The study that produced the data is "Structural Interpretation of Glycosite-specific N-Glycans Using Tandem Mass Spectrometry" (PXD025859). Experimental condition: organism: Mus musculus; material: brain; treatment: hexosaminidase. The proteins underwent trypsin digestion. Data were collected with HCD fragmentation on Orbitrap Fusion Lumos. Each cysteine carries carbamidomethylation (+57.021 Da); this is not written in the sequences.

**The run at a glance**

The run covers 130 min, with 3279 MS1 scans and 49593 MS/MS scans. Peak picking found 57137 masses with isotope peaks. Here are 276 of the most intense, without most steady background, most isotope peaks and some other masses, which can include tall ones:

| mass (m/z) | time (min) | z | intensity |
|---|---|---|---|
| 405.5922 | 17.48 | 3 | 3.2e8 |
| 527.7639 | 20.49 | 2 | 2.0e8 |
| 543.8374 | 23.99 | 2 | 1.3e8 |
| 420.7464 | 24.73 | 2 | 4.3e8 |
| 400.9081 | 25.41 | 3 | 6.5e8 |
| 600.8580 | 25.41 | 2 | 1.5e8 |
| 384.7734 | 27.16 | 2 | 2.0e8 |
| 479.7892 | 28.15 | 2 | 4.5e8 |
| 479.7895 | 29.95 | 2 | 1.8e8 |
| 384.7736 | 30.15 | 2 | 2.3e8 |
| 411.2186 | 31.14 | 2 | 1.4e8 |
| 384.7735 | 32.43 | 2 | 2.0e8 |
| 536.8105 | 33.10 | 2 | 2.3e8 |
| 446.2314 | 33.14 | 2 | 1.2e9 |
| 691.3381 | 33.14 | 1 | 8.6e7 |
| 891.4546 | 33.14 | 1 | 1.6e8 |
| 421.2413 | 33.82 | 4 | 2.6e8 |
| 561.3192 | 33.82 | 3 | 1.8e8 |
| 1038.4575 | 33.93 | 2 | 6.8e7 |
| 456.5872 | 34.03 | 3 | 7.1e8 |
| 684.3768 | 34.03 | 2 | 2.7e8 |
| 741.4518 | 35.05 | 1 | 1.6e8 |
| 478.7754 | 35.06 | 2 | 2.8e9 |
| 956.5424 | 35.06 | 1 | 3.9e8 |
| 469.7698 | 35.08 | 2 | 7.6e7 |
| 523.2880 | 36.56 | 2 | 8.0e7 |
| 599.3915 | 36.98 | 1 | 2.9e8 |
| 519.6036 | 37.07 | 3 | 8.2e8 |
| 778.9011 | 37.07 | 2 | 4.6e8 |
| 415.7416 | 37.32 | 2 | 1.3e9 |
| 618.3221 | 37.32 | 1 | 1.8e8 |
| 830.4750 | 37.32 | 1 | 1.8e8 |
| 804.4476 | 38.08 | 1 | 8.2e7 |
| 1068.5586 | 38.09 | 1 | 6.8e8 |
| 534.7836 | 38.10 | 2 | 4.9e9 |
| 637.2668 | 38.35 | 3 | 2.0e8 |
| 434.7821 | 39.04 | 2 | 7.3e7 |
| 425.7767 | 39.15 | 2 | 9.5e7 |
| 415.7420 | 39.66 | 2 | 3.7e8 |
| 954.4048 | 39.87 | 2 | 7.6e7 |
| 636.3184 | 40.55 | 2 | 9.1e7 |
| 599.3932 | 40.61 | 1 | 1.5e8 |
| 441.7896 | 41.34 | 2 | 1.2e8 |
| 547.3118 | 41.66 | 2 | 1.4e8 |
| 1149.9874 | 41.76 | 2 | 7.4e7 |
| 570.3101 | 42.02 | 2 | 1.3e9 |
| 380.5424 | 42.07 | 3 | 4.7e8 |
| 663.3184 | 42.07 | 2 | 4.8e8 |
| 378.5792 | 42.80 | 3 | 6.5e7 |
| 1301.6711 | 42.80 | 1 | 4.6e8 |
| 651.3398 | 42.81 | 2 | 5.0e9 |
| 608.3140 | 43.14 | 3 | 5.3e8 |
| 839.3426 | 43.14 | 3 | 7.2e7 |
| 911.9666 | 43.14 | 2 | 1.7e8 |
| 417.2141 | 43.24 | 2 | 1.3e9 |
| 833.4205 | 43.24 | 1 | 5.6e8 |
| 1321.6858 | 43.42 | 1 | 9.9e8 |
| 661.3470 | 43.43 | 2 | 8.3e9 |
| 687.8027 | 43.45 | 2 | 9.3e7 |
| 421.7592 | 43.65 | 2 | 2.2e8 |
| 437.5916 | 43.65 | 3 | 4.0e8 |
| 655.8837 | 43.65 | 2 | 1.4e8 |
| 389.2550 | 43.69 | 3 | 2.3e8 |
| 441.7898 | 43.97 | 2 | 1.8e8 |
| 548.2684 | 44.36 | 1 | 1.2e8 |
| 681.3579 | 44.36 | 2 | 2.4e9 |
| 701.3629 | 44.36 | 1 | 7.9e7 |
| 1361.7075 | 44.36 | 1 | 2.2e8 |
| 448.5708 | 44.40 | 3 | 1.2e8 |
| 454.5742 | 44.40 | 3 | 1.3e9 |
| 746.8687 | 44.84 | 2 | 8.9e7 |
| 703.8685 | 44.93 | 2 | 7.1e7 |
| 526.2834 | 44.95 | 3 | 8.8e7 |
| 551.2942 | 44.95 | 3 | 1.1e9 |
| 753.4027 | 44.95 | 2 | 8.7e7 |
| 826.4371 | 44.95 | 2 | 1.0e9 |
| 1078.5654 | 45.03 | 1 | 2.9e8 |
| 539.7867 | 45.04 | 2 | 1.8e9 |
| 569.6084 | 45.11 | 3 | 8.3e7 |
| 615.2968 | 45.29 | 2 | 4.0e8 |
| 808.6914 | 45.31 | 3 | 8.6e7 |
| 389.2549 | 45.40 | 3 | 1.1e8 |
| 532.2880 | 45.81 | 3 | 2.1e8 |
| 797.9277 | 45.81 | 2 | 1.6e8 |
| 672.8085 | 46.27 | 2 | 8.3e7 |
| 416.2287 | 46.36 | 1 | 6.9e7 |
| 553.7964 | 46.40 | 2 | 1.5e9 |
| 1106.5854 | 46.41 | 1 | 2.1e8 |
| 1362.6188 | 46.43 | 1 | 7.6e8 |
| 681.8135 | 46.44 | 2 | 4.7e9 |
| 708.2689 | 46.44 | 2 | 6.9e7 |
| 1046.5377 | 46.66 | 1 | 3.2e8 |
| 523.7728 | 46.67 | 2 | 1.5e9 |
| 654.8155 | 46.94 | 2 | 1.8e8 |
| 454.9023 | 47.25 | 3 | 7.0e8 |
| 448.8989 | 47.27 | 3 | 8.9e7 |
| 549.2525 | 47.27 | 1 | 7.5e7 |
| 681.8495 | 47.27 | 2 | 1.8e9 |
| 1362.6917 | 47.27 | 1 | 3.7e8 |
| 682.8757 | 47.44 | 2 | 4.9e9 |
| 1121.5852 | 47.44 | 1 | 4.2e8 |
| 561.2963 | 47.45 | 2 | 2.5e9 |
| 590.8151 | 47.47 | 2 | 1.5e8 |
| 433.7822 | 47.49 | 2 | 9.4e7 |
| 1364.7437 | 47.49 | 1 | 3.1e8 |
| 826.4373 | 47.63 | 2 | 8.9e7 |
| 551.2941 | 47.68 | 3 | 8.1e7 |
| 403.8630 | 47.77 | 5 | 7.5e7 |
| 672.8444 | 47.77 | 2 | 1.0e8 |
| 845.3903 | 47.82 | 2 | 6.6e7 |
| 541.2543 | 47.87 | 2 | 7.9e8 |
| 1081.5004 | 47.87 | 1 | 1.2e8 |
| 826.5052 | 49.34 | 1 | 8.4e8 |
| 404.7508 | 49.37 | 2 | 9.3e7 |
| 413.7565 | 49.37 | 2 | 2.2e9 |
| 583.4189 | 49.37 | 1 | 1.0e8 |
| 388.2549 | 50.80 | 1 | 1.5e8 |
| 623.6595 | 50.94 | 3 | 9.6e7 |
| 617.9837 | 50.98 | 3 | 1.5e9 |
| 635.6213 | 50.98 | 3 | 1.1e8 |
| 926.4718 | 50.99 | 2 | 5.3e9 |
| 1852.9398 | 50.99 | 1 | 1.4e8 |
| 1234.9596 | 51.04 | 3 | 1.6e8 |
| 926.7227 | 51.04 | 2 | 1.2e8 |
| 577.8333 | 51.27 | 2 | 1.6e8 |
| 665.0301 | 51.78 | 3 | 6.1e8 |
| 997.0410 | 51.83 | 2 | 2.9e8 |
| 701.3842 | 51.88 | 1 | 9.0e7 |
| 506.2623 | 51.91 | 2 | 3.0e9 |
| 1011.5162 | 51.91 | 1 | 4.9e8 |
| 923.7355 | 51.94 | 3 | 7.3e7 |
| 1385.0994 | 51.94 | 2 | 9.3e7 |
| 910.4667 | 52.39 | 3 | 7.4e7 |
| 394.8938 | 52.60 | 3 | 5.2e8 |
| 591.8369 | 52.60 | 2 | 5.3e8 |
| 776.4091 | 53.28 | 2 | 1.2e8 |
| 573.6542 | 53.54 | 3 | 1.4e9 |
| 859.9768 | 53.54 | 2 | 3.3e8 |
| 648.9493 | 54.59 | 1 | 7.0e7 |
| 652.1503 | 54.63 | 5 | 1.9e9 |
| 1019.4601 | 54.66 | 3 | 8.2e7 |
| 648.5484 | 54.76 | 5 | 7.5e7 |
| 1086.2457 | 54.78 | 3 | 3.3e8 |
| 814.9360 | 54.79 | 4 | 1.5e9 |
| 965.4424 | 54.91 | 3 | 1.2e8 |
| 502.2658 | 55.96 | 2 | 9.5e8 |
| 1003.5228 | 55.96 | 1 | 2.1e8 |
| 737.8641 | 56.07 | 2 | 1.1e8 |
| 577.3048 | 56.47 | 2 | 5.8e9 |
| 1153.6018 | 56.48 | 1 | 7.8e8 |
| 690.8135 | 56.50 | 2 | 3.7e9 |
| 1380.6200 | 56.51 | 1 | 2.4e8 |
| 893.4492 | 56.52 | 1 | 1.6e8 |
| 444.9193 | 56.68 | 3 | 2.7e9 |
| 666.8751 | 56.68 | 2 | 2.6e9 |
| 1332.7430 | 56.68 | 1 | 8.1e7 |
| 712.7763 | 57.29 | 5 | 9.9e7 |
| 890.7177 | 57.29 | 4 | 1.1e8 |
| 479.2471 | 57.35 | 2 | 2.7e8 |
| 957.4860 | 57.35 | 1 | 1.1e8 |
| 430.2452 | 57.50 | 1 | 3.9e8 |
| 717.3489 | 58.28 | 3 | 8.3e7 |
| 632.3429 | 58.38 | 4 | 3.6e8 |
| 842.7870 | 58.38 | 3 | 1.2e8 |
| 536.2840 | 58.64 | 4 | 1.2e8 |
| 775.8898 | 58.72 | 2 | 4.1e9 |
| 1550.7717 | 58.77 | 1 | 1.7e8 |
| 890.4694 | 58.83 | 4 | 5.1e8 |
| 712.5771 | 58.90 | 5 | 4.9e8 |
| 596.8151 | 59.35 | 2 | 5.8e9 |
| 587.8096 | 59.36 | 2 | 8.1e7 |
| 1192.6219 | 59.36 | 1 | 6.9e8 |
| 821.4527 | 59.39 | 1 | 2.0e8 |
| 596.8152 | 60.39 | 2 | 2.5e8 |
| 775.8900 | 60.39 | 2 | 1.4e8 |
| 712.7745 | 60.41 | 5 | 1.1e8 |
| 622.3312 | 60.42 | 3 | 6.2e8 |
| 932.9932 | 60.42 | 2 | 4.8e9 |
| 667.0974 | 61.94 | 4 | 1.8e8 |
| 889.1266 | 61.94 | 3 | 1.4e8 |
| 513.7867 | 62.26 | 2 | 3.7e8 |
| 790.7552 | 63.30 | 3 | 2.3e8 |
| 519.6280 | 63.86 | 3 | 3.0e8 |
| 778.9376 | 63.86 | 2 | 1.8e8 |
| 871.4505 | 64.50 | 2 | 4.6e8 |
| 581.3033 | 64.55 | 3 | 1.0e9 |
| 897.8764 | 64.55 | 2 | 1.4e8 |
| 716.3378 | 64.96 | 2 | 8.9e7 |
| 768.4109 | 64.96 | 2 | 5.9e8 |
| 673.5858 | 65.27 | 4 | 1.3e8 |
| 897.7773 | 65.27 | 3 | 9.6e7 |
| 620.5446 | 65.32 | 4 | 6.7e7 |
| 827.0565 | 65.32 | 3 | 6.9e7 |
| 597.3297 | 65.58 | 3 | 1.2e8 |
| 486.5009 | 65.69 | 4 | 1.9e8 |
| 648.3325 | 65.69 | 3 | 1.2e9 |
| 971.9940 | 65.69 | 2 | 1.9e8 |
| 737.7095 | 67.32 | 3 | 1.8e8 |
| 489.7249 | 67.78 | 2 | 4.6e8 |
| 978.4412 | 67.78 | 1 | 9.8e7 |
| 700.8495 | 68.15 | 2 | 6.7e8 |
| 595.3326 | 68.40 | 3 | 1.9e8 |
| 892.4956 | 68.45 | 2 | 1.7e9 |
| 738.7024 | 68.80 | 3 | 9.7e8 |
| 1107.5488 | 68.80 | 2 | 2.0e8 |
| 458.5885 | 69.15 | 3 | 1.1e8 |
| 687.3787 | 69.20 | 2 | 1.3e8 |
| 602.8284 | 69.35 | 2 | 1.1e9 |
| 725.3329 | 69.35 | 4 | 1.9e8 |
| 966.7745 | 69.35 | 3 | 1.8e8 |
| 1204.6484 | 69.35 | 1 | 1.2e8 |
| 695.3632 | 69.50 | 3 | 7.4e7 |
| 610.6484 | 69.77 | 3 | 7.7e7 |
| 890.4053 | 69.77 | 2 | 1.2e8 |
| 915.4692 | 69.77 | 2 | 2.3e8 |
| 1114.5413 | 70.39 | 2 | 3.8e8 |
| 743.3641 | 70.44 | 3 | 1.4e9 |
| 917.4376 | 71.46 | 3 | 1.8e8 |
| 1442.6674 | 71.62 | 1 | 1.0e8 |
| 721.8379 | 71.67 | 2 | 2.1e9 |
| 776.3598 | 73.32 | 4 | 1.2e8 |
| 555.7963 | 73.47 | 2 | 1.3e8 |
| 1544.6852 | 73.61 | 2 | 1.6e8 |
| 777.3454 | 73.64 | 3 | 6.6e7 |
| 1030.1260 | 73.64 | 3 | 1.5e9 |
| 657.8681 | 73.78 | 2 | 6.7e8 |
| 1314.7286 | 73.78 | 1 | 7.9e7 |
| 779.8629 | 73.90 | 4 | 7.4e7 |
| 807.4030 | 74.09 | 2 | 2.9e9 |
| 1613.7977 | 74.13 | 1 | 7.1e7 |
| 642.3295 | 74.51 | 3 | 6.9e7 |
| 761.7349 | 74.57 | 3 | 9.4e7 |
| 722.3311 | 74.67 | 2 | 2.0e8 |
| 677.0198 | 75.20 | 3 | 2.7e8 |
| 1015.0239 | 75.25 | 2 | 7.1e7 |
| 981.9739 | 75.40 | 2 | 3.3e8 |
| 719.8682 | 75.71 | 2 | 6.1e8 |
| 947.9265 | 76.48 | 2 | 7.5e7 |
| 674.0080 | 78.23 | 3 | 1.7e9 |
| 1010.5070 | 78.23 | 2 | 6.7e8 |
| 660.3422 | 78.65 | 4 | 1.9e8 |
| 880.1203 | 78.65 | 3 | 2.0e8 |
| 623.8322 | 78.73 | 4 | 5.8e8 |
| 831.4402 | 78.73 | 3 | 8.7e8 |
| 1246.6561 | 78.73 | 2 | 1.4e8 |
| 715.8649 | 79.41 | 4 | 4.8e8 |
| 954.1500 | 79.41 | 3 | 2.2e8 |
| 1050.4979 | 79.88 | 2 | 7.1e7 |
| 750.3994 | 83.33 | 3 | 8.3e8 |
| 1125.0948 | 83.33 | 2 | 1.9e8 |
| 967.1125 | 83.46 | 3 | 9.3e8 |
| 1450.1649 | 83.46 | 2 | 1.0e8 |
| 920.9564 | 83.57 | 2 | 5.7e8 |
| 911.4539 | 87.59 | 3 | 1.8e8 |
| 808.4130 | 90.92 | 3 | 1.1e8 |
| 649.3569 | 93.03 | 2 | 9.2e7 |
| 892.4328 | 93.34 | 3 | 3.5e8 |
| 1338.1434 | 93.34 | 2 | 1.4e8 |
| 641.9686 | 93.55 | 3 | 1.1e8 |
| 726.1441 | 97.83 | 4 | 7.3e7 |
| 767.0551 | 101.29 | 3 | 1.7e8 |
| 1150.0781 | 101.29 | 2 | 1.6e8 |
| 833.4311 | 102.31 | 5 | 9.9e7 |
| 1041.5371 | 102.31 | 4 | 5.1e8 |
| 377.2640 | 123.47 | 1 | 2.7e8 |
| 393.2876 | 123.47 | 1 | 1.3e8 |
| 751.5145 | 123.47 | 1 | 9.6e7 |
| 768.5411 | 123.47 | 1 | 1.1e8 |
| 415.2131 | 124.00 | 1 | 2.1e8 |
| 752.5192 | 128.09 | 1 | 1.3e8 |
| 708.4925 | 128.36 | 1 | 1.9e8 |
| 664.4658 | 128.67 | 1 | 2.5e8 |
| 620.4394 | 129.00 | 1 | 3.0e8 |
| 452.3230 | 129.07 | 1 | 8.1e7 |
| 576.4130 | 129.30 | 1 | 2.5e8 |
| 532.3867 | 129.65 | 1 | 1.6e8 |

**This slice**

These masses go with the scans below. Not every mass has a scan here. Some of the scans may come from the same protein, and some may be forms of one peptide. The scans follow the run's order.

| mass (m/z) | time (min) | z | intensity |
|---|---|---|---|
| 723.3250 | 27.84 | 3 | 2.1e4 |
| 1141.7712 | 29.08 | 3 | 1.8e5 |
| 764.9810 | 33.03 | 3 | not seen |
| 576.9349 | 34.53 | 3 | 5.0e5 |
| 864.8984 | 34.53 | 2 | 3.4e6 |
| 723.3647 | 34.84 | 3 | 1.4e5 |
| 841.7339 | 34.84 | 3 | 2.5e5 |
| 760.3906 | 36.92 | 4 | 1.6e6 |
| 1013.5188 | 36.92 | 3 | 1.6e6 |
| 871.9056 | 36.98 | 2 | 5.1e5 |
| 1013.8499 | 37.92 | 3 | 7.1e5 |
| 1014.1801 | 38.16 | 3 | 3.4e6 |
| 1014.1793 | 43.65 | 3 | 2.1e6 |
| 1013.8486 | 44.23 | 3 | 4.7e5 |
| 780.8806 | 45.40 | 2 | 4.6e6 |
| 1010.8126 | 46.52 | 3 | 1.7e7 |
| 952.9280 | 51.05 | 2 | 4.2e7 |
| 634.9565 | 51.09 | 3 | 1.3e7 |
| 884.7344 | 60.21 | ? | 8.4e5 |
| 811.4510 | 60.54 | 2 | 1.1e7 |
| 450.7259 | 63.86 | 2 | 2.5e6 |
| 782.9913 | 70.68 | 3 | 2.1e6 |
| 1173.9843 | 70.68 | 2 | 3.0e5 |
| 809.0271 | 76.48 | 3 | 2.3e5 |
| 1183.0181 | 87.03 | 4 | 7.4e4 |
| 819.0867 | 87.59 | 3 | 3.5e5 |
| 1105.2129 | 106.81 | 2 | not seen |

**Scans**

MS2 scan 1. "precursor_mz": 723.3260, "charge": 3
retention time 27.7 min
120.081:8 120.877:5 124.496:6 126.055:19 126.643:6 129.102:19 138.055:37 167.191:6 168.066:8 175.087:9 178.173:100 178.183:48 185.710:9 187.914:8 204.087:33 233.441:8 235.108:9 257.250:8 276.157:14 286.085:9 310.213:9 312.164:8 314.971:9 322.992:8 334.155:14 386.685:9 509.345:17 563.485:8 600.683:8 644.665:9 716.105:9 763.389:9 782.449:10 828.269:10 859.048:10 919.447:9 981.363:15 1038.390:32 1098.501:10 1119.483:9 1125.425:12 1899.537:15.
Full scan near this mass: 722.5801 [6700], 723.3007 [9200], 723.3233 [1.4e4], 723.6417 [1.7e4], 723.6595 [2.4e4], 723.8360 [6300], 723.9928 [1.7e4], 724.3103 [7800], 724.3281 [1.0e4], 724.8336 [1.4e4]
Proposed peptides:
#1 KAPLVASDSSSSGGSDSEDDEK (confidence 0.90)
Assigned peaks: 1038.390 is y10 | 129.102 is y1-H2O | 509.345 is b5 | 981.363 is y9 | 276.157 is y2 | 1125.425 is y11 | 782.449 is b8

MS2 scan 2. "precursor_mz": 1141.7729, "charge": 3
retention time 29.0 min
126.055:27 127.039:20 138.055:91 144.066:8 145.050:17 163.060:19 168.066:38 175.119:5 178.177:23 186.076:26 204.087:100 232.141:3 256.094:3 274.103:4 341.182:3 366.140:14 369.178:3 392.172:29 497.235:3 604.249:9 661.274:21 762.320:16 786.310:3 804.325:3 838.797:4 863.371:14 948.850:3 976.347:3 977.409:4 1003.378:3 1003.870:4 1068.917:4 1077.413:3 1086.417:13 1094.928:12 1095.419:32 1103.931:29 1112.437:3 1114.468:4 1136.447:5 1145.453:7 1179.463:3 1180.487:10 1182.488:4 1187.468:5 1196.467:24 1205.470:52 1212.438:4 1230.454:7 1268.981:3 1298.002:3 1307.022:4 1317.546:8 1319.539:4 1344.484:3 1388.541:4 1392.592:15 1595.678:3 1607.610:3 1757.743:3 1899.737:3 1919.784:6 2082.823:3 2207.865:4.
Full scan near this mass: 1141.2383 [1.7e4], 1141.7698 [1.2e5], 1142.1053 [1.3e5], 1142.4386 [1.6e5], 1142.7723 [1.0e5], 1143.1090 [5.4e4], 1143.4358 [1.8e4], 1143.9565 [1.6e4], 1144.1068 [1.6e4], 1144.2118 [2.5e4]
Proposed peptides:
#1 EGSLQCECEHNTTGPDCGR plus an N-glycan near 1216 Da; its composition is open (confidence 0.90)
Assigned peaks: 204.087 is HexNAc | 138.055 is HexNAc fragment | 1205.470 is Y1++ | 168.066 is HexNAc-2H2O | 392.172 is y3 | 1103.931 is Y0++ | 186.076 is HexNAc-H2O | 661.274 is y6 | 762.320 is y7 | 366.140 is HexHexNAc | 863.371 is y8 | 604.249 is y5 | 144.066 is HexNAc fragment | 1230.454 is b10 | 175.119 is y1 | 1114.468 is y10 | 274.103 is b3 | 1307.022 is Y2++ | 1212.438 is b10-H2O | 977.409 is y9 | 232.141 is y2 | 497.235 is b5-H2O | 786.310 is b7-H2O | 369.178 is b4-H2O | 804.325 is b7 | 1344.484 is b11 | 256.094 is b3-H2O

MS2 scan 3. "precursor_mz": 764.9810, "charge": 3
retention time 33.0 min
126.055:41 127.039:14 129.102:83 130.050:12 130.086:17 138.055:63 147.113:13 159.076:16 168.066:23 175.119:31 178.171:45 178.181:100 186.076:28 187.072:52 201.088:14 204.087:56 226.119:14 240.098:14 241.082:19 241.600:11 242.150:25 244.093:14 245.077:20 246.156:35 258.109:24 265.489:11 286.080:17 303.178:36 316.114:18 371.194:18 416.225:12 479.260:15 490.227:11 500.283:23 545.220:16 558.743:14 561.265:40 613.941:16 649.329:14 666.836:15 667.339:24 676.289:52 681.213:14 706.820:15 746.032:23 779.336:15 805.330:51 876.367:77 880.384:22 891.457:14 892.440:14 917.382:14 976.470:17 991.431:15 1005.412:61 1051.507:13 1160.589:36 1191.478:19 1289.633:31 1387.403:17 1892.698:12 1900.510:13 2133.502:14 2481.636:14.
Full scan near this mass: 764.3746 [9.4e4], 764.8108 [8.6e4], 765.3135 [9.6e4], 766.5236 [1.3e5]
Proposed peptides:
#1 IKEDGDEEGEGEEAEDEEQR (confidence 0.90)
Assigned peaks: 876.367 is y7 | 1005.412 is y8 | 676.289 is y5 | 805.330 is y6 | 561.265 is y4 | 303.178 is y2 | 175.119 is y1 | 1191.478 is y10 | 316.114 is internal EEG | 244.093 is internal GEG

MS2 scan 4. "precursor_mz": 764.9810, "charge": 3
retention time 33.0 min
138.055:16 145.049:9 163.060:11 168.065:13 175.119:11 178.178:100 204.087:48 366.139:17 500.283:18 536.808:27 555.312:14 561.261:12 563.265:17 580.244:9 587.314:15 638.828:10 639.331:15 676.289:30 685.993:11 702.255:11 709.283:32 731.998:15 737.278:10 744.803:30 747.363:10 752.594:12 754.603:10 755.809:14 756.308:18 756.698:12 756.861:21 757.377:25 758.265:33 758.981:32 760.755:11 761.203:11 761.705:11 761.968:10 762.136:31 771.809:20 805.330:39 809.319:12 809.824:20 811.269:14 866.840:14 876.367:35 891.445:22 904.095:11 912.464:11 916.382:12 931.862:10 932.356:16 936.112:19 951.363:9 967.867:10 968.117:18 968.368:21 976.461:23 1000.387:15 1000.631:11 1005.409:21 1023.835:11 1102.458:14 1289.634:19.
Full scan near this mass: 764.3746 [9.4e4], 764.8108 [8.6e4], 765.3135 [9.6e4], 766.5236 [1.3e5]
Same precursor as scan 3 and at about the same time. Recurring here: scan 3's y1, y4, y5, y6, y7 and y8.
Proposed peptides:
#1 IKEDGDEEGEGEEAEDEEQR (confidence 0.90)
Assigned peaks: 805.330 is y6 | 876.367 is y7 | 758.981 is prec-H2O+++ | 709.283 is b13++ | 744.803 is b14++ | 676.289 is y5 | 1005.409 is y8 | 809.824 is b15++ isotope | 1102.458 is b10 | 866.840 is b16++ | 809.319 is b15++ | 561.261 is y4 | 916.382 is b8 | 175.119 is y1 | 580.244 is b11++

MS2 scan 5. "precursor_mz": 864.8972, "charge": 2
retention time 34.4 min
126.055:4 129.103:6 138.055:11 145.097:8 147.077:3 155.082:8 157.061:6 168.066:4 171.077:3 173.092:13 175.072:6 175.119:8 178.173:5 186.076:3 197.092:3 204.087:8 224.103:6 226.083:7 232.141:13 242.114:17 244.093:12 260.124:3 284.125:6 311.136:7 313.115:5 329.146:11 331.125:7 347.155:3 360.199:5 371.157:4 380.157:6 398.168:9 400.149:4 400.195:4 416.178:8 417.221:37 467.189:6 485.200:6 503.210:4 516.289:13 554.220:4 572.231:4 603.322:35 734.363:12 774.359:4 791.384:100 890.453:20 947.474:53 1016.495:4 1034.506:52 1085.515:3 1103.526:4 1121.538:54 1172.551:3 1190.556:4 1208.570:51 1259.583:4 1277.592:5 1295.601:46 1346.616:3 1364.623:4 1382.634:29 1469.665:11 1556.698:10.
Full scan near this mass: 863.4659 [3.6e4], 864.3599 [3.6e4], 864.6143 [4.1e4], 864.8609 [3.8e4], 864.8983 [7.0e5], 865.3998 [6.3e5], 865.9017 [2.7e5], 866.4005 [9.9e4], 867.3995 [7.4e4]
Proposed peptides:
#1 ATSSSSSSSGVGMSVGQGR (confidence 0.99)
Assigned peaks: 791.384 is y8 | 1121.538 is y12 | 947.474 is y10 | 1034.506 is y11 | 1208.570 is y13 | 1295.601 is y14 | 417.221 is y4 | 603.322 is y6 | 1382.634 is y15 | 890.453 is y9 | 242.114 is b3-H2O | 173.092 is b2 | 516.289 is y5 | 232.141 is y2 | 734.363 is y7 | 329.146 is b4-H2O | 1469.665 is y16 | 1556.698 is y17 | 155.082 is b2-H2O | 416.178 is b5-H2O | 175.119 is y1 | 145.097 is a2 | 157.061 is internal SS-H2O | 175.072 is internal SS | 1277.592 is y14-H2O | 360.199 is y3 | 1364.623 is y15-H2O | 1190.556 is y13-H2O | 1103.526 is y12-H2O | 503.210 is b6-H2O | 774.359 is y8-NH3 | 400.195 is y4-NH3 | 1016.495 is y11-H2O | 260.124 is b3 | 347.155 is b4 | 147.077 is internal SS-CO

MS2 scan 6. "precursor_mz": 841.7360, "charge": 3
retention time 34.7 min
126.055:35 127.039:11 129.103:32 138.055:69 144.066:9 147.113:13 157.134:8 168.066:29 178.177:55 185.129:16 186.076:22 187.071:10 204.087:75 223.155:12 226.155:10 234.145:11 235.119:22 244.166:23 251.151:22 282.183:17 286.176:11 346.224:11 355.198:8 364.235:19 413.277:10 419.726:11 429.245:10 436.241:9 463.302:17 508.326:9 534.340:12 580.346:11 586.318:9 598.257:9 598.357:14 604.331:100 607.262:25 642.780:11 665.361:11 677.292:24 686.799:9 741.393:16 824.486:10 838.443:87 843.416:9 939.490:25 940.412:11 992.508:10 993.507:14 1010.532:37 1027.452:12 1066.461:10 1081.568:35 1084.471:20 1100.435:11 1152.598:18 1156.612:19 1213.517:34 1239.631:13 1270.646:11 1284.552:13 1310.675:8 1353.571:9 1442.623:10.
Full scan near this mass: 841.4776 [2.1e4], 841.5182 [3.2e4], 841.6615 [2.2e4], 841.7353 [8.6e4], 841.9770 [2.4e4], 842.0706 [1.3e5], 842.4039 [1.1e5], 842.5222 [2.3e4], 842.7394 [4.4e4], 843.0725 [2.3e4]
Proposed peptides:
#1 IATIHECDSGEASAAATPHPATTSK (confidence 0.99)
Assigned peaks: 604.331 is y6 | 838.443 is y8 | 1010.532 is y10 | 1081.568 is y11 | 1213.517 is b11 | 129.103 is y1-H2O | 607.262 is b11++ | 939.490 is y9 | 677.292 is b13-H2O++ | 251.151 is internal IH | 235.119 is internal PH | 1084.471 is b10 | 1152.598 is y12 | 741.393 is y7 | 185.129 is b2 | 993.507 is y10-NH3 | 1284.552 is b12 | 1239.631 is y13 | 147.113 is y1 | 1027.452 is b9 | 223.155 is internal IH-CO | 286.176 is b3 | 419.726 is y8++ | 234.145 is y2 | 940.412 is b8 | 665.361 is b6 | 642.780 is b12++ | 992.508 is y10-H2O | 1066.461 is b10-H2O | 187.071 is internal GE | 1442.623 is b14 | 598.257 is b11-H2O++ | 436.241 is y4 | 586.318 is y6-H2O | 1353.571 is b13-H2O | 157.134 is a2 | 1310.675 is y14

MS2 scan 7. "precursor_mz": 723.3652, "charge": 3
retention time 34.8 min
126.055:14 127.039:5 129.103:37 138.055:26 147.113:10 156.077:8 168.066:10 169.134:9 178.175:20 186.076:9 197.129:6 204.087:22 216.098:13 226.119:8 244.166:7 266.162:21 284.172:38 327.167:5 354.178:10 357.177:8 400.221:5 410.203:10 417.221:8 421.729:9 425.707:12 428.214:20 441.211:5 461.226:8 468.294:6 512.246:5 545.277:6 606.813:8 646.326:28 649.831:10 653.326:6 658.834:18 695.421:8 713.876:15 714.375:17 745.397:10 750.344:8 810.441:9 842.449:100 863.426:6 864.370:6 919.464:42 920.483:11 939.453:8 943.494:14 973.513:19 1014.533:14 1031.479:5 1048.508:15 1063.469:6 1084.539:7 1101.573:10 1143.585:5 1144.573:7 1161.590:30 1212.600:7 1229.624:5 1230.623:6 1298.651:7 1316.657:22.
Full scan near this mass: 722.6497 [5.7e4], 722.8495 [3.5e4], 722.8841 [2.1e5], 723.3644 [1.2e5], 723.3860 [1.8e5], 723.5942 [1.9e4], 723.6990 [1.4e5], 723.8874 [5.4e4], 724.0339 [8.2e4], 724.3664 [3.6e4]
Proposed peptides:
#1 SPTAAPQQSASQATPVTQGQGR (confidence 0.98)
Assigned peaks: 842.449 is y8 | 646.326 is y6 | 428.214 is b5 | 1014.533 is y10 | 943.494 is y9 | 410.203 is b5-H2O | 354.178 is internal PQQ | 745.397 is y7 | 421.729 is y8++ | 939.453 is b10 | 417.221 is y4 | 357.177 is b4 | 1084.539 is prec++ | 1212.600 is y12-NH3 | 653.326 is b7 | 545.277 is y5 | 1230.623 is y12 isotope | 512.246 is internal PQQSA | 400.221 is a5 | 441.211 is internal PQQS | 1229.624 is y12

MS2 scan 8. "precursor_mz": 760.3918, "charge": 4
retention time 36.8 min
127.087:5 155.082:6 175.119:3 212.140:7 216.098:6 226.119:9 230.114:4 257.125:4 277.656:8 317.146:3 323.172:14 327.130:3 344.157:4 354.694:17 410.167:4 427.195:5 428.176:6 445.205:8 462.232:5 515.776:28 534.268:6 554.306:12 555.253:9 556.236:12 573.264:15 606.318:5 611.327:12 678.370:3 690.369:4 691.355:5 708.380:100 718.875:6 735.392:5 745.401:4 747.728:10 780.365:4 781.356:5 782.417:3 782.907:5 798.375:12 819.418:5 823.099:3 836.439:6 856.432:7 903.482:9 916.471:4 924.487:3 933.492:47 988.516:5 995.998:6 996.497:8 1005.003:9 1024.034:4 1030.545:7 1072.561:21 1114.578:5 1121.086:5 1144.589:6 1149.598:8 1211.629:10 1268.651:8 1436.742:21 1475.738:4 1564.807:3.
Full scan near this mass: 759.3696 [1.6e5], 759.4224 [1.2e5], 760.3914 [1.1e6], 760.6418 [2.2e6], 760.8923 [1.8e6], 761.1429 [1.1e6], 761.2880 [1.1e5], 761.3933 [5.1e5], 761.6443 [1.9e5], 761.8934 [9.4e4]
Proposed peptides:
#1 QTSQQPAGPPAQQRPPPQGGPPQPGPGPQR (confidence 0.99)
Assigned peaks: 708.380 is y7 | 933.492 is y9 | 515.776 is y10++ | 1072.561 is y21++ | 354.694 is y7++ | 573.264 is b5 | 323.172 is internal PPQ | 611.327 is y6 | 798.375 is b8 | 554.306 is y5 | 556.236 is b5-NH3 | 747.728 is y22+++ | 555.253 is b5-H2O | 226.119 is internal QP | 1005.003 is b20++ | 996.497 is b20-NH3++ | 445.205 is b4 | 277.656 is y5++ | 1149.598 is y23++ | 1030.545 is y10 | 1144.589 is y12 | 428.176 is b4-NH3 | 534.268 is internal PPPQGG | 836.439 is y8 | 995.998 is b20-H2O++ | 216.098 is internal SQ | 155.082 is internal GP | 1121.086 is y22++ | 691.355 is y7-NH3 | 988.516 is y19++ | 127.087 is internal GP-CO | 819.418 is y8-NH3 | 427.195 is b4-H2O | 781.356 is b8-NH3 | 780.365 is b8-H2O | 230.114 is b2 | 916.471 is y9-NH3 | 1475.738 is b14 | 344.157 is internal SQQ | 257.125 is internal QQ | 1024.034 is y20++ | 317.146 is b3 | 678.370 is internal PPAQQR | 924.487 is y18++ | 175.119 is y1

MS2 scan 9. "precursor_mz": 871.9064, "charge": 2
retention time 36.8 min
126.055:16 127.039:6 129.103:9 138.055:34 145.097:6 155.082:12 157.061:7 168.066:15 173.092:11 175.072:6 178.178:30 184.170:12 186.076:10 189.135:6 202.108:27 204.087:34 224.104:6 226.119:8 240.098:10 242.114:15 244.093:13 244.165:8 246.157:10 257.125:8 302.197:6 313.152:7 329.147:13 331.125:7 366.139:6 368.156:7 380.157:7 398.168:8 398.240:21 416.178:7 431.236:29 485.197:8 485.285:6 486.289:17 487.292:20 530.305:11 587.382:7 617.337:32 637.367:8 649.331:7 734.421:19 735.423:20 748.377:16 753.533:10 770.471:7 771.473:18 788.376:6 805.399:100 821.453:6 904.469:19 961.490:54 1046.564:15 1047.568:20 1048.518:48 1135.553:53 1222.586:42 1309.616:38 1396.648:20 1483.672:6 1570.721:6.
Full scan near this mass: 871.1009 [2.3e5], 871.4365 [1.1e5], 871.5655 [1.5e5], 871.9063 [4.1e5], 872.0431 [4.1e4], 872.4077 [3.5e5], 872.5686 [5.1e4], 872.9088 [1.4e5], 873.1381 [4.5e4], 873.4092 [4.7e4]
Compared with scan 5, this peptide measures about 14.02 Da heavier. The peaks in common include that scan's b2. Shifted by that mass: that scan's y1 to 189.135, y2 to 246.157, y4 to 431.236, y5 to 530.305, y6 to 617.337.
Proposed peptides:
#1 ATSSSSSSSGVGMSVGQGR(+14.02) (confidence 0.90)
Assigned peaks: 805.399 is y8 | 961.490 is y10 | 1135.553 is y12 | 1048.518 is y11 | 1222.586 is y13 | 1309.616 is y14 | 617.337 is y6 | 431.236 is y4 | 1396.648 is y15 | 904.469 is y9 | 748.377 is y7 | 242.114 is b3-H2O | 329.147 is b4-H2O | 155.082 is b2-H2O | 530.305 is y5 | 173.092 is b2 | 246.157 is y2 | 416.178 is b5-H2O | 157.061 is internal SS-H2O | 1483.672 is y16 | 145.097 is a2 | 189.135 is y1 | 1570.721 is y17 | 788.376 is y8-NH3 | 175.072 is internal SS

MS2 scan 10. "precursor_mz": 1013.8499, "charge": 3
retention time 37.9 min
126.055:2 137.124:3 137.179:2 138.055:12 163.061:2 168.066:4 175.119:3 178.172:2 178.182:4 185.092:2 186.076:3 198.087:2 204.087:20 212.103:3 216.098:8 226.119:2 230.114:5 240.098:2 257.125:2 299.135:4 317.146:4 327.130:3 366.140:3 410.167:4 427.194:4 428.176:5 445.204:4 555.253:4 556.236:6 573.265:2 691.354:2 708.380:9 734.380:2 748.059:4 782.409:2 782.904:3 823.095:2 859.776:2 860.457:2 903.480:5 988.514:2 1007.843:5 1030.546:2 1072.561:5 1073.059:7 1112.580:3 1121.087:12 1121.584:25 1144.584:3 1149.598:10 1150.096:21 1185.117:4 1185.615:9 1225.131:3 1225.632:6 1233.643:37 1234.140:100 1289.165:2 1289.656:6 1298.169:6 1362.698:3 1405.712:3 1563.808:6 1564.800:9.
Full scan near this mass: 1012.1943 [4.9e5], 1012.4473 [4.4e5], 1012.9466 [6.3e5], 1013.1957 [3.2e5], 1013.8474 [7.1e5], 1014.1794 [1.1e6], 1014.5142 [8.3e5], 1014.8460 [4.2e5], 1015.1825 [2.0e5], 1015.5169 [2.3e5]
Proposed peptides:
#1 QTSQQPAGPPAQQ(+0.98)RPPPQGGPPQPGPGPQR (confidence 0.20)
#2 QTSQQPAGPPAQ(+0.98)QRPPPQGGPPQPGPGPQR (confidence 0.20)
#3 QTSQQPAGPPAQQRPPPQGGPPQPGPGPQR picked at isotope +1 (confidence 0.15)
Assigned peaks (top candidate): 1234.140 is y25++ | 1121.584 is y22++ | 1150.096 is y23++ | 1564.800 is y16 isotope | 708.380 is y7 | 1185.615 is y24++ | 216.098 is internal SQ | 1073.059 is y21++ | 1563.808 is y16 | 556.236 is b5-NH3 | 1225.632 is y25-NH3++ | 1289.656 is y26-NH3++ | 1298.169 is y26++ | 230.114 is b2 | 1007.843 is prec-H2O+++ | 428.176 is b4-NH3 | 445.204 is b4 | 427.194 is b4-H2O | 555.253 is b5-H2O | 299.135 is b3-H2O | 317.146 is b3 | 1405.712 is y28++ | 782.904 is y16++ isotope | 212.103 is b2-H2O | 1144.584 is y12 | 175.119 is y1 | 257.125 is internal QQ | 573.265 is b5 | 1030.546 is y10 | 198.087 is internal SQ-H2O | 860.457 is y17++ | 691.354 is y7-NH3 | 226.119 is internal QP | 782.409 is y16++

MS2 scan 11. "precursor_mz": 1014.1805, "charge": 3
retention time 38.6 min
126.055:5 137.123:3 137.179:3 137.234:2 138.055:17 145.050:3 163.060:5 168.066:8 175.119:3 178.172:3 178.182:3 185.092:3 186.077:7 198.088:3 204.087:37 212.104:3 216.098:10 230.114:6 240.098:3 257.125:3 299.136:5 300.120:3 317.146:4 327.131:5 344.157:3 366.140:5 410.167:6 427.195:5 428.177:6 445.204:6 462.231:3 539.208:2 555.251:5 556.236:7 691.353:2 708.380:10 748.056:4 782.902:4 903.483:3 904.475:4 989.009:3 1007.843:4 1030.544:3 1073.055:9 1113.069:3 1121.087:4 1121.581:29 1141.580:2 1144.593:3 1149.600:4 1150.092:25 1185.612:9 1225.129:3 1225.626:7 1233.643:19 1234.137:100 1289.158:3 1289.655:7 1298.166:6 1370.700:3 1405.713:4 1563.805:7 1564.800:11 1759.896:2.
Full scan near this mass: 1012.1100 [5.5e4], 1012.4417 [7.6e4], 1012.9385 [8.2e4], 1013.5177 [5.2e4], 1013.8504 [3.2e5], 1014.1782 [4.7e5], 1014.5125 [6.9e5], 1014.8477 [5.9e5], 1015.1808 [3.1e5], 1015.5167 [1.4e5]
Proposed peptides:
#1 QTSQQPAGPPAQQ(+0.98)RPPPQGGPPQPGPGPQR picked at isotope +1 (confidence 0.90)
Assigned peaks: 1234.137 is y25++ | 1121.581 is y22++ | 1150.092 is y23++ | 1564.800 is y16 isotope | 216.098 is internal SQ | 708.380 is y7 | 1185.612 is y24++ | 1073.055 is y21++ | 1289.655 is y26-NH3++ | 1225.626 is y25-NH3++ | 1563.805 is y16 | 556.236 is b5-NH3 | 428.177 is b4-NH3 | 445.204 is b4 | 1298.166 is y26++ | 230.114 is b2 | 427.195 is b4-H2O | 555.251 is b5-H2O | 299.136 is b3-H2O | 317.146 is b3 | 1007.843 is prec-H2O+++ | 1405.713 is y28++ | 175.119 is y1 | 257.125 is internal QQ | 344.157 is internal SQQ | 1113.069 is y22-NH3++ | 1144.593 is y12 | 212.104 is b2-H2O | 989.009 is y19++ | 1030.544 is y10 | 198.088 is internal SQ-H2O | 300.120 is b3-NH3 | 1141.580 is y23-NH3++ | 691.353 is y7-NH3

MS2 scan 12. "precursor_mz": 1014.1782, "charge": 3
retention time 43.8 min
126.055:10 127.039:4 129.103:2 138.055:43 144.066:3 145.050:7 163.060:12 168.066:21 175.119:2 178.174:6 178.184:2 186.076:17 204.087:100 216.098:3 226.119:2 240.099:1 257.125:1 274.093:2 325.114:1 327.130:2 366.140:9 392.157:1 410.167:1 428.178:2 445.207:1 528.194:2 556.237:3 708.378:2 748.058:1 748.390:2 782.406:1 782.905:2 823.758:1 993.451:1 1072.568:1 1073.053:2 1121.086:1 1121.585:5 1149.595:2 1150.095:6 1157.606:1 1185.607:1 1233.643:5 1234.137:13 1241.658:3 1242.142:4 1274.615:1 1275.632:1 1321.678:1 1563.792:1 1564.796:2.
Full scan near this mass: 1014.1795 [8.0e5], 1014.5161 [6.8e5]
Proposed peptides:
#1 QTSQQPAGPPAQQRPPPQGGPPQ(+0.98)PGPGPQR picked at isotope +1 (confidence 0.45)
#2 QTSQQ(+0.98)PAGPPAQQRPPPQ(+0.98)GGPPQPGPGPQR (confidence 0.10)
#3 QTSQQ(+0.98)PAGPPAQ(+0.98)QRPPPQGGPPQPGPGPQR (confidence 0.10)
#4 QTSQQ(+0.98)PAGPPAQQRPPPQGGPPQ(+0.98)PGPGPQR (confidence 0.10)
Assigned peaks (top candidate): 1234.137 is y25++ | 1150.095 is y23++ | 1121.585 is y22++ | 556.237 is b5-NH3 | 428.178 is b4-NH3 | 175.119 is y1 | 708.378 is y7 | 782.905 is y16++ | 1073.053 is y21++ | 1564.796 is y16 | 445.207 is b4 | 1185.607 is y24++

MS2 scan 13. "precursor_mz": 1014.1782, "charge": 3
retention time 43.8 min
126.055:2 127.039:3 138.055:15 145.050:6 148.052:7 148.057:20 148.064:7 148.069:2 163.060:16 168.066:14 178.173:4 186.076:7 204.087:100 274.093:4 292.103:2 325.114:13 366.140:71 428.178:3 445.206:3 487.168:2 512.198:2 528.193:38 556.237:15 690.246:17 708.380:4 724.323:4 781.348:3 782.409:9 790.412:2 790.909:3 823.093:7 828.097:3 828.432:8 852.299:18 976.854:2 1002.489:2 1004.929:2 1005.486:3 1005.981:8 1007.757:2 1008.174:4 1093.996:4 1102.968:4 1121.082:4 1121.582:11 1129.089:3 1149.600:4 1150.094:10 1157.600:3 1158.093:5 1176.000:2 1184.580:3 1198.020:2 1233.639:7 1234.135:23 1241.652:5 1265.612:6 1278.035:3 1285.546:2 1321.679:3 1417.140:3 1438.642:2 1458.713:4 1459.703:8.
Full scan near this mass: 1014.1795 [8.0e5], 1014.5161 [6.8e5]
Proposed peptides:
#1 QTSQQ(+0.98)PAGPPAQQRPPPQGGPPQPGPGPQR picked at isotope +1 (confidence 0.15)
#2 QTSQQ(+0.98)PAGPPAQQ(+0.98)RPPPQGGPPQPGPGPQR (confidence 0.15)
#3 QTSQQ(+0.98)PAGPPAQ(+0.98)QRPPPQGGPPQPGPGPQR (confidence 0.10)
#4 QTSQQ(+0.98)PAGPPAQQRPPPQ(+0.98)GGPPQPGPGPQR (confidence 0.05)
Assigned peaks (top candidate): 1234.135 is y25++ isotope | 556.237 is b5-H2O | 1121.582 is y22++ isotope | 1150.094 is y23++ isotope | 782.409 is y16++ | 1005.981 is b20++ isotope | 1459.703 is b14-NH3 | 1233.639 is y25++ | 708.380 is y7 | 1008.174 is prec-NH3+++ | 1149.600 is y23++ | 1458.713 is b14-H2O | 724.323 is b7-H2O | 1121.082 is y22++ | 781.348 is b8-H2O | 445.206 is b4 | 1005.486 is b20++ | 428.178 is b4-NH3

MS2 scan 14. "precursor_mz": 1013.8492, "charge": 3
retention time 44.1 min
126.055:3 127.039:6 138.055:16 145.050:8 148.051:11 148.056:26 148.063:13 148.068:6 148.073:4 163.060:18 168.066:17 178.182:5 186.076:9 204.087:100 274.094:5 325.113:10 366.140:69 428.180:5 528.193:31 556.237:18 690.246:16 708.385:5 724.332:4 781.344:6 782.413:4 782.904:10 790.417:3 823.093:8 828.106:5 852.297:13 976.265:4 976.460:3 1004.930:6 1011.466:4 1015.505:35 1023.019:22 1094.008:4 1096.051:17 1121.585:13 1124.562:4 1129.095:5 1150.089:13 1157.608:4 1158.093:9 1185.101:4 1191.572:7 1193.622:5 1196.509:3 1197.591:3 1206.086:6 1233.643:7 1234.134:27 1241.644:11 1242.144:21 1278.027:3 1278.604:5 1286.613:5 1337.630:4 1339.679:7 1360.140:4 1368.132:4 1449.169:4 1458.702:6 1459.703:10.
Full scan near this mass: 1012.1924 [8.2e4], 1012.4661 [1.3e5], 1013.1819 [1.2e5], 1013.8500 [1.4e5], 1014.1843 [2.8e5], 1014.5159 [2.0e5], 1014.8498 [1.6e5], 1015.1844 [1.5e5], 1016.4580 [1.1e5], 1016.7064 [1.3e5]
Proposed peptides:
#1 QTSQQPAGPPAQQ(+0.98)RPPPQGGPPQPGPGPQR (confidence 0.20)
#2 QTSQQPAGPPAQ(+0.98)QRPPPQGGPPQPGPGPQR (confidence 0.15)
#3 QTSQQPAGPPAQQRPPPQ(+0.98)GGPPQPGPGPQR (confidence 0.10)
#4 QTSQQPAGPPAQQRPPPQGGPPQ(+0.98)PGPGPQR (confidence 0.05)
Too few site-determining ions to place the modification firmly.
Assigned peaks (top candidate): 1234.134 is y25++ | 556.237 is b5-NH3 | 1150.089 is y23++ | 1121.585 is y22++ | 1459.703 is b14-NH3 | 1191.572 is b12 | 1206.086 is b24-H2O++ | 781.344 is b8-NH3 | 1458.702 is b14-H2O | 708.385 is y7 | 428.180 is b4-NH3 | 782.413 is y16++ | 724.332 is b7-NH3

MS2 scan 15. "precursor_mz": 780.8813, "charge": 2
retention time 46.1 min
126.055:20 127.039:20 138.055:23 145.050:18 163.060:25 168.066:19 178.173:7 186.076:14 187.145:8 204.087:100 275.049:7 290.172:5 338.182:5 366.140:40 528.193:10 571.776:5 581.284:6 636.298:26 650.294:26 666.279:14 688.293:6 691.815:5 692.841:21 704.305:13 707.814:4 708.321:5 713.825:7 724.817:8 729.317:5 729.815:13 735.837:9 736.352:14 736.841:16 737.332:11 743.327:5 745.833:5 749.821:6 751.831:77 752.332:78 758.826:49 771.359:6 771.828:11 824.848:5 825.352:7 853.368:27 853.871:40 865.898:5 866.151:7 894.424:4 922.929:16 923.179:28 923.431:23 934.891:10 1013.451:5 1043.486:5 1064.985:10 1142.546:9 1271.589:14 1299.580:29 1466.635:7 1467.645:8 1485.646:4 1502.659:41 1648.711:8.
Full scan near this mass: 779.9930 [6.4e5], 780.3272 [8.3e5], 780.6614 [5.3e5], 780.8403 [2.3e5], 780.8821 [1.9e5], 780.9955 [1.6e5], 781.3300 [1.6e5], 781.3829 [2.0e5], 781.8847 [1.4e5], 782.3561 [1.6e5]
Proposed peptides:
#1 IREQDESGQVEISA (confidence 0.90)
Assigned peaks: 636.298 is b11++ | 692.841 is b12++ | 1271.589 is b11 | 736.352 is b13++ | 1142.546 is b10 | 771.359 is b6 | 1043.486 is b9 | 290.172 is y3 | 571.776 is b10++

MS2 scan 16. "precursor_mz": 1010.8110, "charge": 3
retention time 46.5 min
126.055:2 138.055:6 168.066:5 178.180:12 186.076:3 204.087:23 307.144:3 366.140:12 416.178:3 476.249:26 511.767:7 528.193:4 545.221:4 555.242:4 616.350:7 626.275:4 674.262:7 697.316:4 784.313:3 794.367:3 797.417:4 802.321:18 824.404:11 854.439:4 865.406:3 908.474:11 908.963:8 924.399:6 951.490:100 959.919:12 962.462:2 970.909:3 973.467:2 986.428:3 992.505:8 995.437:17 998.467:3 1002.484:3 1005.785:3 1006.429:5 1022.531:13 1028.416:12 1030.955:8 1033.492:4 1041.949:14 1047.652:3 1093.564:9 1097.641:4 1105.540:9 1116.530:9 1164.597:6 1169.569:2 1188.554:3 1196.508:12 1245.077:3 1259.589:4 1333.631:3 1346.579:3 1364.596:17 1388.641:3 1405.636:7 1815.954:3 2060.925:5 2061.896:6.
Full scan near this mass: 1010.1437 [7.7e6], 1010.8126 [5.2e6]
Proposed peptides: no confident match

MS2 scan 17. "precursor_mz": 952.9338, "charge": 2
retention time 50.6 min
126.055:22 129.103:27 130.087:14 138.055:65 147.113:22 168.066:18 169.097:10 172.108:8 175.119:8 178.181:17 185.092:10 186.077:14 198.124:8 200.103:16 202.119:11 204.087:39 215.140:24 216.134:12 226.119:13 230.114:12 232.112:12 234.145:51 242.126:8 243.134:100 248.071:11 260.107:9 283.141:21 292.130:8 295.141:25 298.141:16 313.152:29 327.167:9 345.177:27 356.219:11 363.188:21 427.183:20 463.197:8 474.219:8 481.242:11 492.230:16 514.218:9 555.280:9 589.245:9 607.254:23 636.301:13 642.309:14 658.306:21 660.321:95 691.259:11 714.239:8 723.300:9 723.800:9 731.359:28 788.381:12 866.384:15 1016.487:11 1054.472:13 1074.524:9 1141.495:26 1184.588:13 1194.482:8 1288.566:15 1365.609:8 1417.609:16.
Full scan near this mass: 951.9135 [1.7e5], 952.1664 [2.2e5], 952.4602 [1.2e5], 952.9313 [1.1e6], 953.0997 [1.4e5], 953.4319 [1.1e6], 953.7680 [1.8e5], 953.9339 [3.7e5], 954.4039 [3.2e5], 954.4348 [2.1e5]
Proposed peptides: no confident match

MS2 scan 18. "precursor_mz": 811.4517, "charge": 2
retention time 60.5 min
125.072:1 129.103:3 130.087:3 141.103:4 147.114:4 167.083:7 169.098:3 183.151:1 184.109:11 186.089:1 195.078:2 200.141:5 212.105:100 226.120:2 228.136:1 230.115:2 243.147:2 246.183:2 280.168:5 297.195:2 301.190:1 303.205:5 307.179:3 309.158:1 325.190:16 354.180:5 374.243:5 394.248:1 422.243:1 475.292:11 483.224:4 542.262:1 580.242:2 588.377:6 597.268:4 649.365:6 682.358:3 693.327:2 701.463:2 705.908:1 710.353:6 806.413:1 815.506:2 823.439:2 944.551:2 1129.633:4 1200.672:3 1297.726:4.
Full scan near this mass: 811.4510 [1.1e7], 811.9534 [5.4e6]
Proposed peptides: none found

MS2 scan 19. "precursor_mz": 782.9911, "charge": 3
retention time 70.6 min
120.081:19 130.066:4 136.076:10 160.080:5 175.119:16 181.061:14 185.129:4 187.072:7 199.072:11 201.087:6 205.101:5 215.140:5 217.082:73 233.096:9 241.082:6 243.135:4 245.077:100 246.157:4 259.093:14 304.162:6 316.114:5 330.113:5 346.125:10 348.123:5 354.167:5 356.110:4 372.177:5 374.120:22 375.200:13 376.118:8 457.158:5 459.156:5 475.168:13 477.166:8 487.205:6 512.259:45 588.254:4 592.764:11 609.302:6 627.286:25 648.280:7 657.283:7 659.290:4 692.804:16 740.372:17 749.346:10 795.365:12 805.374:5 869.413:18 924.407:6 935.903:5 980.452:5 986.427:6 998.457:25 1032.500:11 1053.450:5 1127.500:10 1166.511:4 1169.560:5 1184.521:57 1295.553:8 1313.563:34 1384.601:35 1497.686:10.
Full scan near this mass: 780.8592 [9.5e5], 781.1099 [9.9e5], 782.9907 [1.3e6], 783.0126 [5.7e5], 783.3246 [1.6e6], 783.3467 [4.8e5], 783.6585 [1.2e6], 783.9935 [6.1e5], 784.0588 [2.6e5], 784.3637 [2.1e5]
Proposed peptides:
#1 DEMTDEELAEGEEEIDHAER (confidence 0.99)
Assigned peaks: 245.077 is b2 | 217.082 is a2 | 1184.521 is y10 | 512.259 is y4 | 1384.601 is y12 | 1313.563 is y11 | 998.457 is y8 | 627.286 is y5 | 374.120 is internal DEE | 869.413 is y7 | 740.372 is y6 | 175.119 is y1 | 692.804 is y12++ | 259.093 is internal EE | 375.200 is y3 | 475.168 is internal TDEE | 592.764 is y10++ | 749.346 is y13++ | 346.125 is internal TDE | 1127.500 is y9 | 1497.686 is y13 | 233.096 is internal MT | 376.118 is b3 | 1295.553 is y11-H2O | 477.166 is b4 | 657.283 is y11++ | 187.072 is internal EG | 648.280 is y11-H2O++ | 201.087 is internal AE | 241.082 is internal EE-H2O | 304.162 is y2 | 487.205 is internal DEEL | 986.427 is y17++ | 205.101 is internal MT-CO | 215.140 is internal EL-CO | 935.903 is y16++ | 316.114 is internal EGE | 372.177 is internal EEL | 980.452 is y8-H2O | 348.123 is a3 | 459.156 is b4-H2O | 354.167 is internal EEL-H2O | 243.135 is internal EL | 356.110 is internal DEE-H2O | 1166.511 is y10-H2O | 185.129 is internal LA

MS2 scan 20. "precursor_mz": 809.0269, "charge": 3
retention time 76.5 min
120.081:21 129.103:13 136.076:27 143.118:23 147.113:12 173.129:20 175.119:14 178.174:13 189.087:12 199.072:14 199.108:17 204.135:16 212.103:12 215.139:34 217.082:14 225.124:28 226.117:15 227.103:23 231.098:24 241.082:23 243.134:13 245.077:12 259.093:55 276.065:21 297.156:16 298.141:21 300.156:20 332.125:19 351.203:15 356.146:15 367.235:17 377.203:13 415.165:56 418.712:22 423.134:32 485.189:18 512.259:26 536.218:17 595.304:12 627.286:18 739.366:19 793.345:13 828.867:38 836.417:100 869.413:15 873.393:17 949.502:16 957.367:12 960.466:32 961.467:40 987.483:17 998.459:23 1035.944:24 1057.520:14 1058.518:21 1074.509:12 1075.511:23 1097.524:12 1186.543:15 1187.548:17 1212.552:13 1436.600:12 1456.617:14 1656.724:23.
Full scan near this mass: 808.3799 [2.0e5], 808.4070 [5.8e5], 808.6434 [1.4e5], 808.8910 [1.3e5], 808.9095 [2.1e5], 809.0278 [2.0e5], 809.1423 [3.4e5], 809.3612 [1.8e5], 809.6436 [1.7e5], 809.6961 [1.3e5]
Proposed peptides:
#1 EEIPEEELN(+0.98)EDVEEIDHAER (confidence 0.80)
Assigned peaks: 259.093 is b2 | 512.259 is y4 | 231.098 is a2 | 241.082 is b2-H2O | 998.459 is y8 | 627.286 is y5 | 869.413 is y7 | 175.119 is y1 | 1456.617 is y12 | 1212.552 is y10 | 1097.524 is y9

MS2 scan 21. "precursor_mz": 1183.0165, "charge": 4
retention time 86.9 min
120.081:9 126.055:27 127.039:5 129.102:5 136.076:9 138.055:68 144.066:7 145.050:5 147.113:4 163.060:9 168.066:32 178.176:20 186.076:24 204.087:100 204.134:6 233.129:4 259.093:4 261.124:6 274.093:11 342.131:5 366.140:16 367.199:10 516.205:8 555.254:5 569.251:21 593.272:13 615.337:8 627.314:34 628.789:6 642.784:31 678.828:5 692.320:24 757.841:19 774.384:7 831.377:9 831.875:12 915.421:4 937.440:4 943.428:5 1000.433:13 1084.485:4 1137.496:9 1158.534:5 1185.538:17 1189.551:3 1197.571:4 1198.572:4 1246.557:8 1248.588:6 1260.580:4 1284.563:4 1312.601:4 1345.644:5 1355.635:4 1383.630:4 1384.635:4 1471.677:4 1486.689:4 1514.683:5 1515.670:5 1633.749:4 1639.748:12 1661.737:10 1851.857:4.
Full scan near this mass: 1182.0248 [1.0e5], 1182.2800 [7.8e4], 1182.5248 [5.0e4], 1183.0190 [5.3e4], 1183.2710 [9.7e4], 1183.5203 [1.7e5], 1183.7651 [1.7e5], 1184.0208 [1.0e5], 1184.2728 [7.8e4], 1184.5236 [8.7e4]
Proposed peptides: not identified

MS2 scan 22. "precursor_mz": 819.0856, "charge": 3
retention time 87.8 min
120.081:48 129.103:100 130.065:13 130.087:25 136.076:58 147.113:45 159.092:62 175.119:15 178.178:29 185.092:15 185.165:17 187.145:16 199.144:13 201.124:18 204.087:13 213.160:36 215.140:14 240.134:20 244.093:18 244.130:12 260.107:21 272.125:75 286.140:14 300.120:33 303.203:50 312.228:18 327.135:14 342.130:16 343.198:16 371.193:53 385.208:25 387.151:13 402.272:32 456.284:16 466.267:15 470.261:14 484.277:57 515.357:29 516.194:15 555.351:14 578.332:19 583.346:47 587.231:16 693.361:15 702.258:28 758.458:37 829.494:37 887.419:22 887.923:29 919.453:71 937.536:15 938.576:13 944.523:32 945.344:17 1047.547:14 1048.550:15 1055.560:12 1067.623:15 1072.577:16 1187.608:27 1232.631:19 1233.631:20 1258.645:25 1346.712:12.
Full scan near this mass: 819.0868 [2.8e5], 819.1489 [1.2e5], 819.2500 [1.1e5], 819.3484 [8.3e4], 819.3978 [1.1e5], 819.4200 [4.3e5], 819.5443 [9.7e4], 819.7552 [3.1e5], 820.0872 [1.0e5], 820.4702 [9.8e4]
Proposed peptides:
#1 GDVVLVVPSDSEADQDAGWLVGVK (confidence 0.99)
Assigned peaks: 129.103 is y1-H2O | 272.125 is b3 | 159.092 is imm. W | 484.277 is b5 | 371.193 is b4 | 303.203 is y3 | 583.346 is b6 | 147.113 is y1 | 758.458 is y7 | 829.494 is y8 | 213.160 is internal VL | 300.120 is internal PSD | 944.523 is y9 | 402.272 is y4 | 515.357 is y5 | 887.923 is y17++ isotope | 1187.608 is y11 | 130.087 is y1-NH3 | 1258.645 is y12 | 887.419 is y17++ | 244.093 is internal DQ | 312.228 is internal VVL | 185.165 is internal VL-CO | 587.231 is internal PSDSEA | 343.198 is a4 | 1072.577 is y10 | 456.284 is a5 | 185.092 is internal PS | 516.194 is internal PSDSE | 466.267 is b5-H2O | 555.351 is a6 | 199.144 is internal VV | 387.151 is internal PSDS | 244.130 is a3 | 1055.560 is y10-NH3

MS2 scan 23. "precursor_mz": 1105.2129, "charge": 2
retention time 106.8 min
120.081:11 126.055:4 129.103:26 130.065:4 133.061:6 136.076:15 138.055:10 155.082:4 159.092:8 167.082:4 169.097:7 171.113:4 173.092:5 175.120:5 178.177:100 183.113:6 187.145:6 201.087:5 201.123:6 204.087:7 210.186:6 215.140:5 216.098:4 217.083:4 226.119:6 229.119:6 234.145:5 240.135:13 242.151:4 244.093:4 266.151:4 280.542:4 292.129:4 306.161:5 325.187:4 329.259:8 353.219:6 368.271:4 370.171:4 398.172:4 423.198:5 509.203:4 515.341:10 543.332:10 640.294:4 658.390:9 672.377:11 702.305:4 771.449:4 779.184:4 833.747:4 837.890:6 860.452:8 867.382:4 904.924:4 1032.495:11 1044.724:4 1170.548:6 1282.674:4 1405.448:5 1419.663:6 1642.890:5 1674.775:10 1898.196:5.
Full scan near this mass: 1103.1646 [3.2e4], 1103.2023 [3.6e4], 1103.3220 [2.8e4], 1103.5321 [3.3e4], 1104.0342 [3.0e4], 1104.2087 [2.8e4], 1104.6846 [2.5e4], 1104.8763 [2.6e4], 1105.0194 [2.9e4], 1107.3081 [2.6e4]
Proposed peptides: not identified

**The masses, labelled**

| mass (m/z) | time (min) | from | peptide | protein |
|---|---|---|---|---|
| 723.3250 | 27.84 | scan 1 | KAPLVASDSSSSGGSDSEDDEK | Ppp6r2 |
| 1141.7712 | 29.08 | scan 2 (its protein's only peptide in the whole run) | EGSLQCECEHNTTGPDCGR plus an N-glycan near 1216 Da; its composition is open | Ntng2 (rests on one peptide) |
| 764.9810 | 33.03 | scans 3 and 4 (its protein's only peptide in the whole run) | IKEDGDEEGEGEEAEDEEQR | Supt6h (rests on one peptide) |
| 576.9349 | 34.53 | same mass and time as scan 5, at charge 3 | ATSSSSSSSGVGMSVGQGR | Lmnb2 |
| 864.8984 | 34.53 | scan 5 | ATSSSSSSSGVGMSVGQGR | Lmnb2 |
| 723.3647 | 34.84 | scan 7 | SPTAAPQQSASQATPVTQGQGR | Syn1 |
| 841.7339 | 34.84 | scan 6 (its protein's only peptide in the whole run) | IATIHECDSGEASAAATPHPATTSK | Cbarp (rests on one peptide) |
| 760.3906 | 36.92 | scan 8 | QTSQQPAGPPAQQRPPPQGGPPQPGPGPQR | Syn1 |
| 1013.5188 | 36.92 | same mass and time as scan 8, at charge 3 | QTSQQPAGPPAQQRPPPQGGPPQPGPGPQR | Syn1 |
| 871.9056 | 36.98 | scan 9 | ATSSSSSSSGVGMSVGQGR(+14.02) | Lmnb2 |
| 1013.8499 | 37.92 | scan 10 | QTSQQPAGPPAQQ(+0.98)RPPPQGGPPQPGPGPQR (only a guess) | Syn1, if the peptide is right |
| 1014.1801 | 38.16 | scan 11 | QTSQQPAGPPAQQ(+0.98)RPPPQGGPPQPGPGPQR picked at isotope +1 | Syn1 |
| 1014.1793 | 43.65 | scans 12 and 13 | QTSQQPAGPPAQQRPPPQGGPPQ(+0.98)PGPGPQR picked at isotope +1 (only a guess) | Syn1, if the peptide is right |
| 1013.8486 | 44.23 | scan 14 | QTSQQPAGPPAQQ(+0.98)RPPPQGGPPQPGPGPQR (only a guess) | Syn1, if the peptide is right |
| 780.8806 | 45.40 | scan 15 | IREQDESGQVEISA | Hepacam |
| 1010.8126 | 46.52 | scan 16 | not assigned | - |
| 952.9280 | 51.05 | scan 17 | not assigned | - |
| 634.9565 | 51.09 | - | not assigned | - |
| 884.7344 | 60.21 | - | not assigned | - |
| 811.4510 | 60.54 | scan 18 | not assigned | - |
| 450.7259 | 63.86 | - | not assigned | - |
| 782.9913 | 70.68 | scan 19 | DEMTDEELAEGEEEIDHAER | a variant or close relative of Atp2b2 |
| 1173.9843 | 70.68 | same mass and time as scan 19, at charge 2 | DEMTDEELAEGEEEIDHAER | a variant or close relative of Atp2b2 |
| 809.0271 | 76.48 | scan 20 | EEIPEEELN(+0.98)EDVEEIDHAER (uncertain) | Atp2b2, if the peptide is right |
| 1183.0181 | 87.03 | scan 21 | not assigned | - |
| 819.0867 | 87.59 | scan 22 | GDVVLVVPSDSEADQDAGWLVGVK | Amph |
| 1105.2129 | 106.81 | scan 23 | not assigned | - |

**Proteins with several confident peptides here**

- Scans 7, 8 and 11: 2 peptides of Synapsin-1 (Syn1, O88935). These scans cover residues 447-476 and 510-531 of its 706 residues. Scans 10, 12, 13 and 14 may belong here too.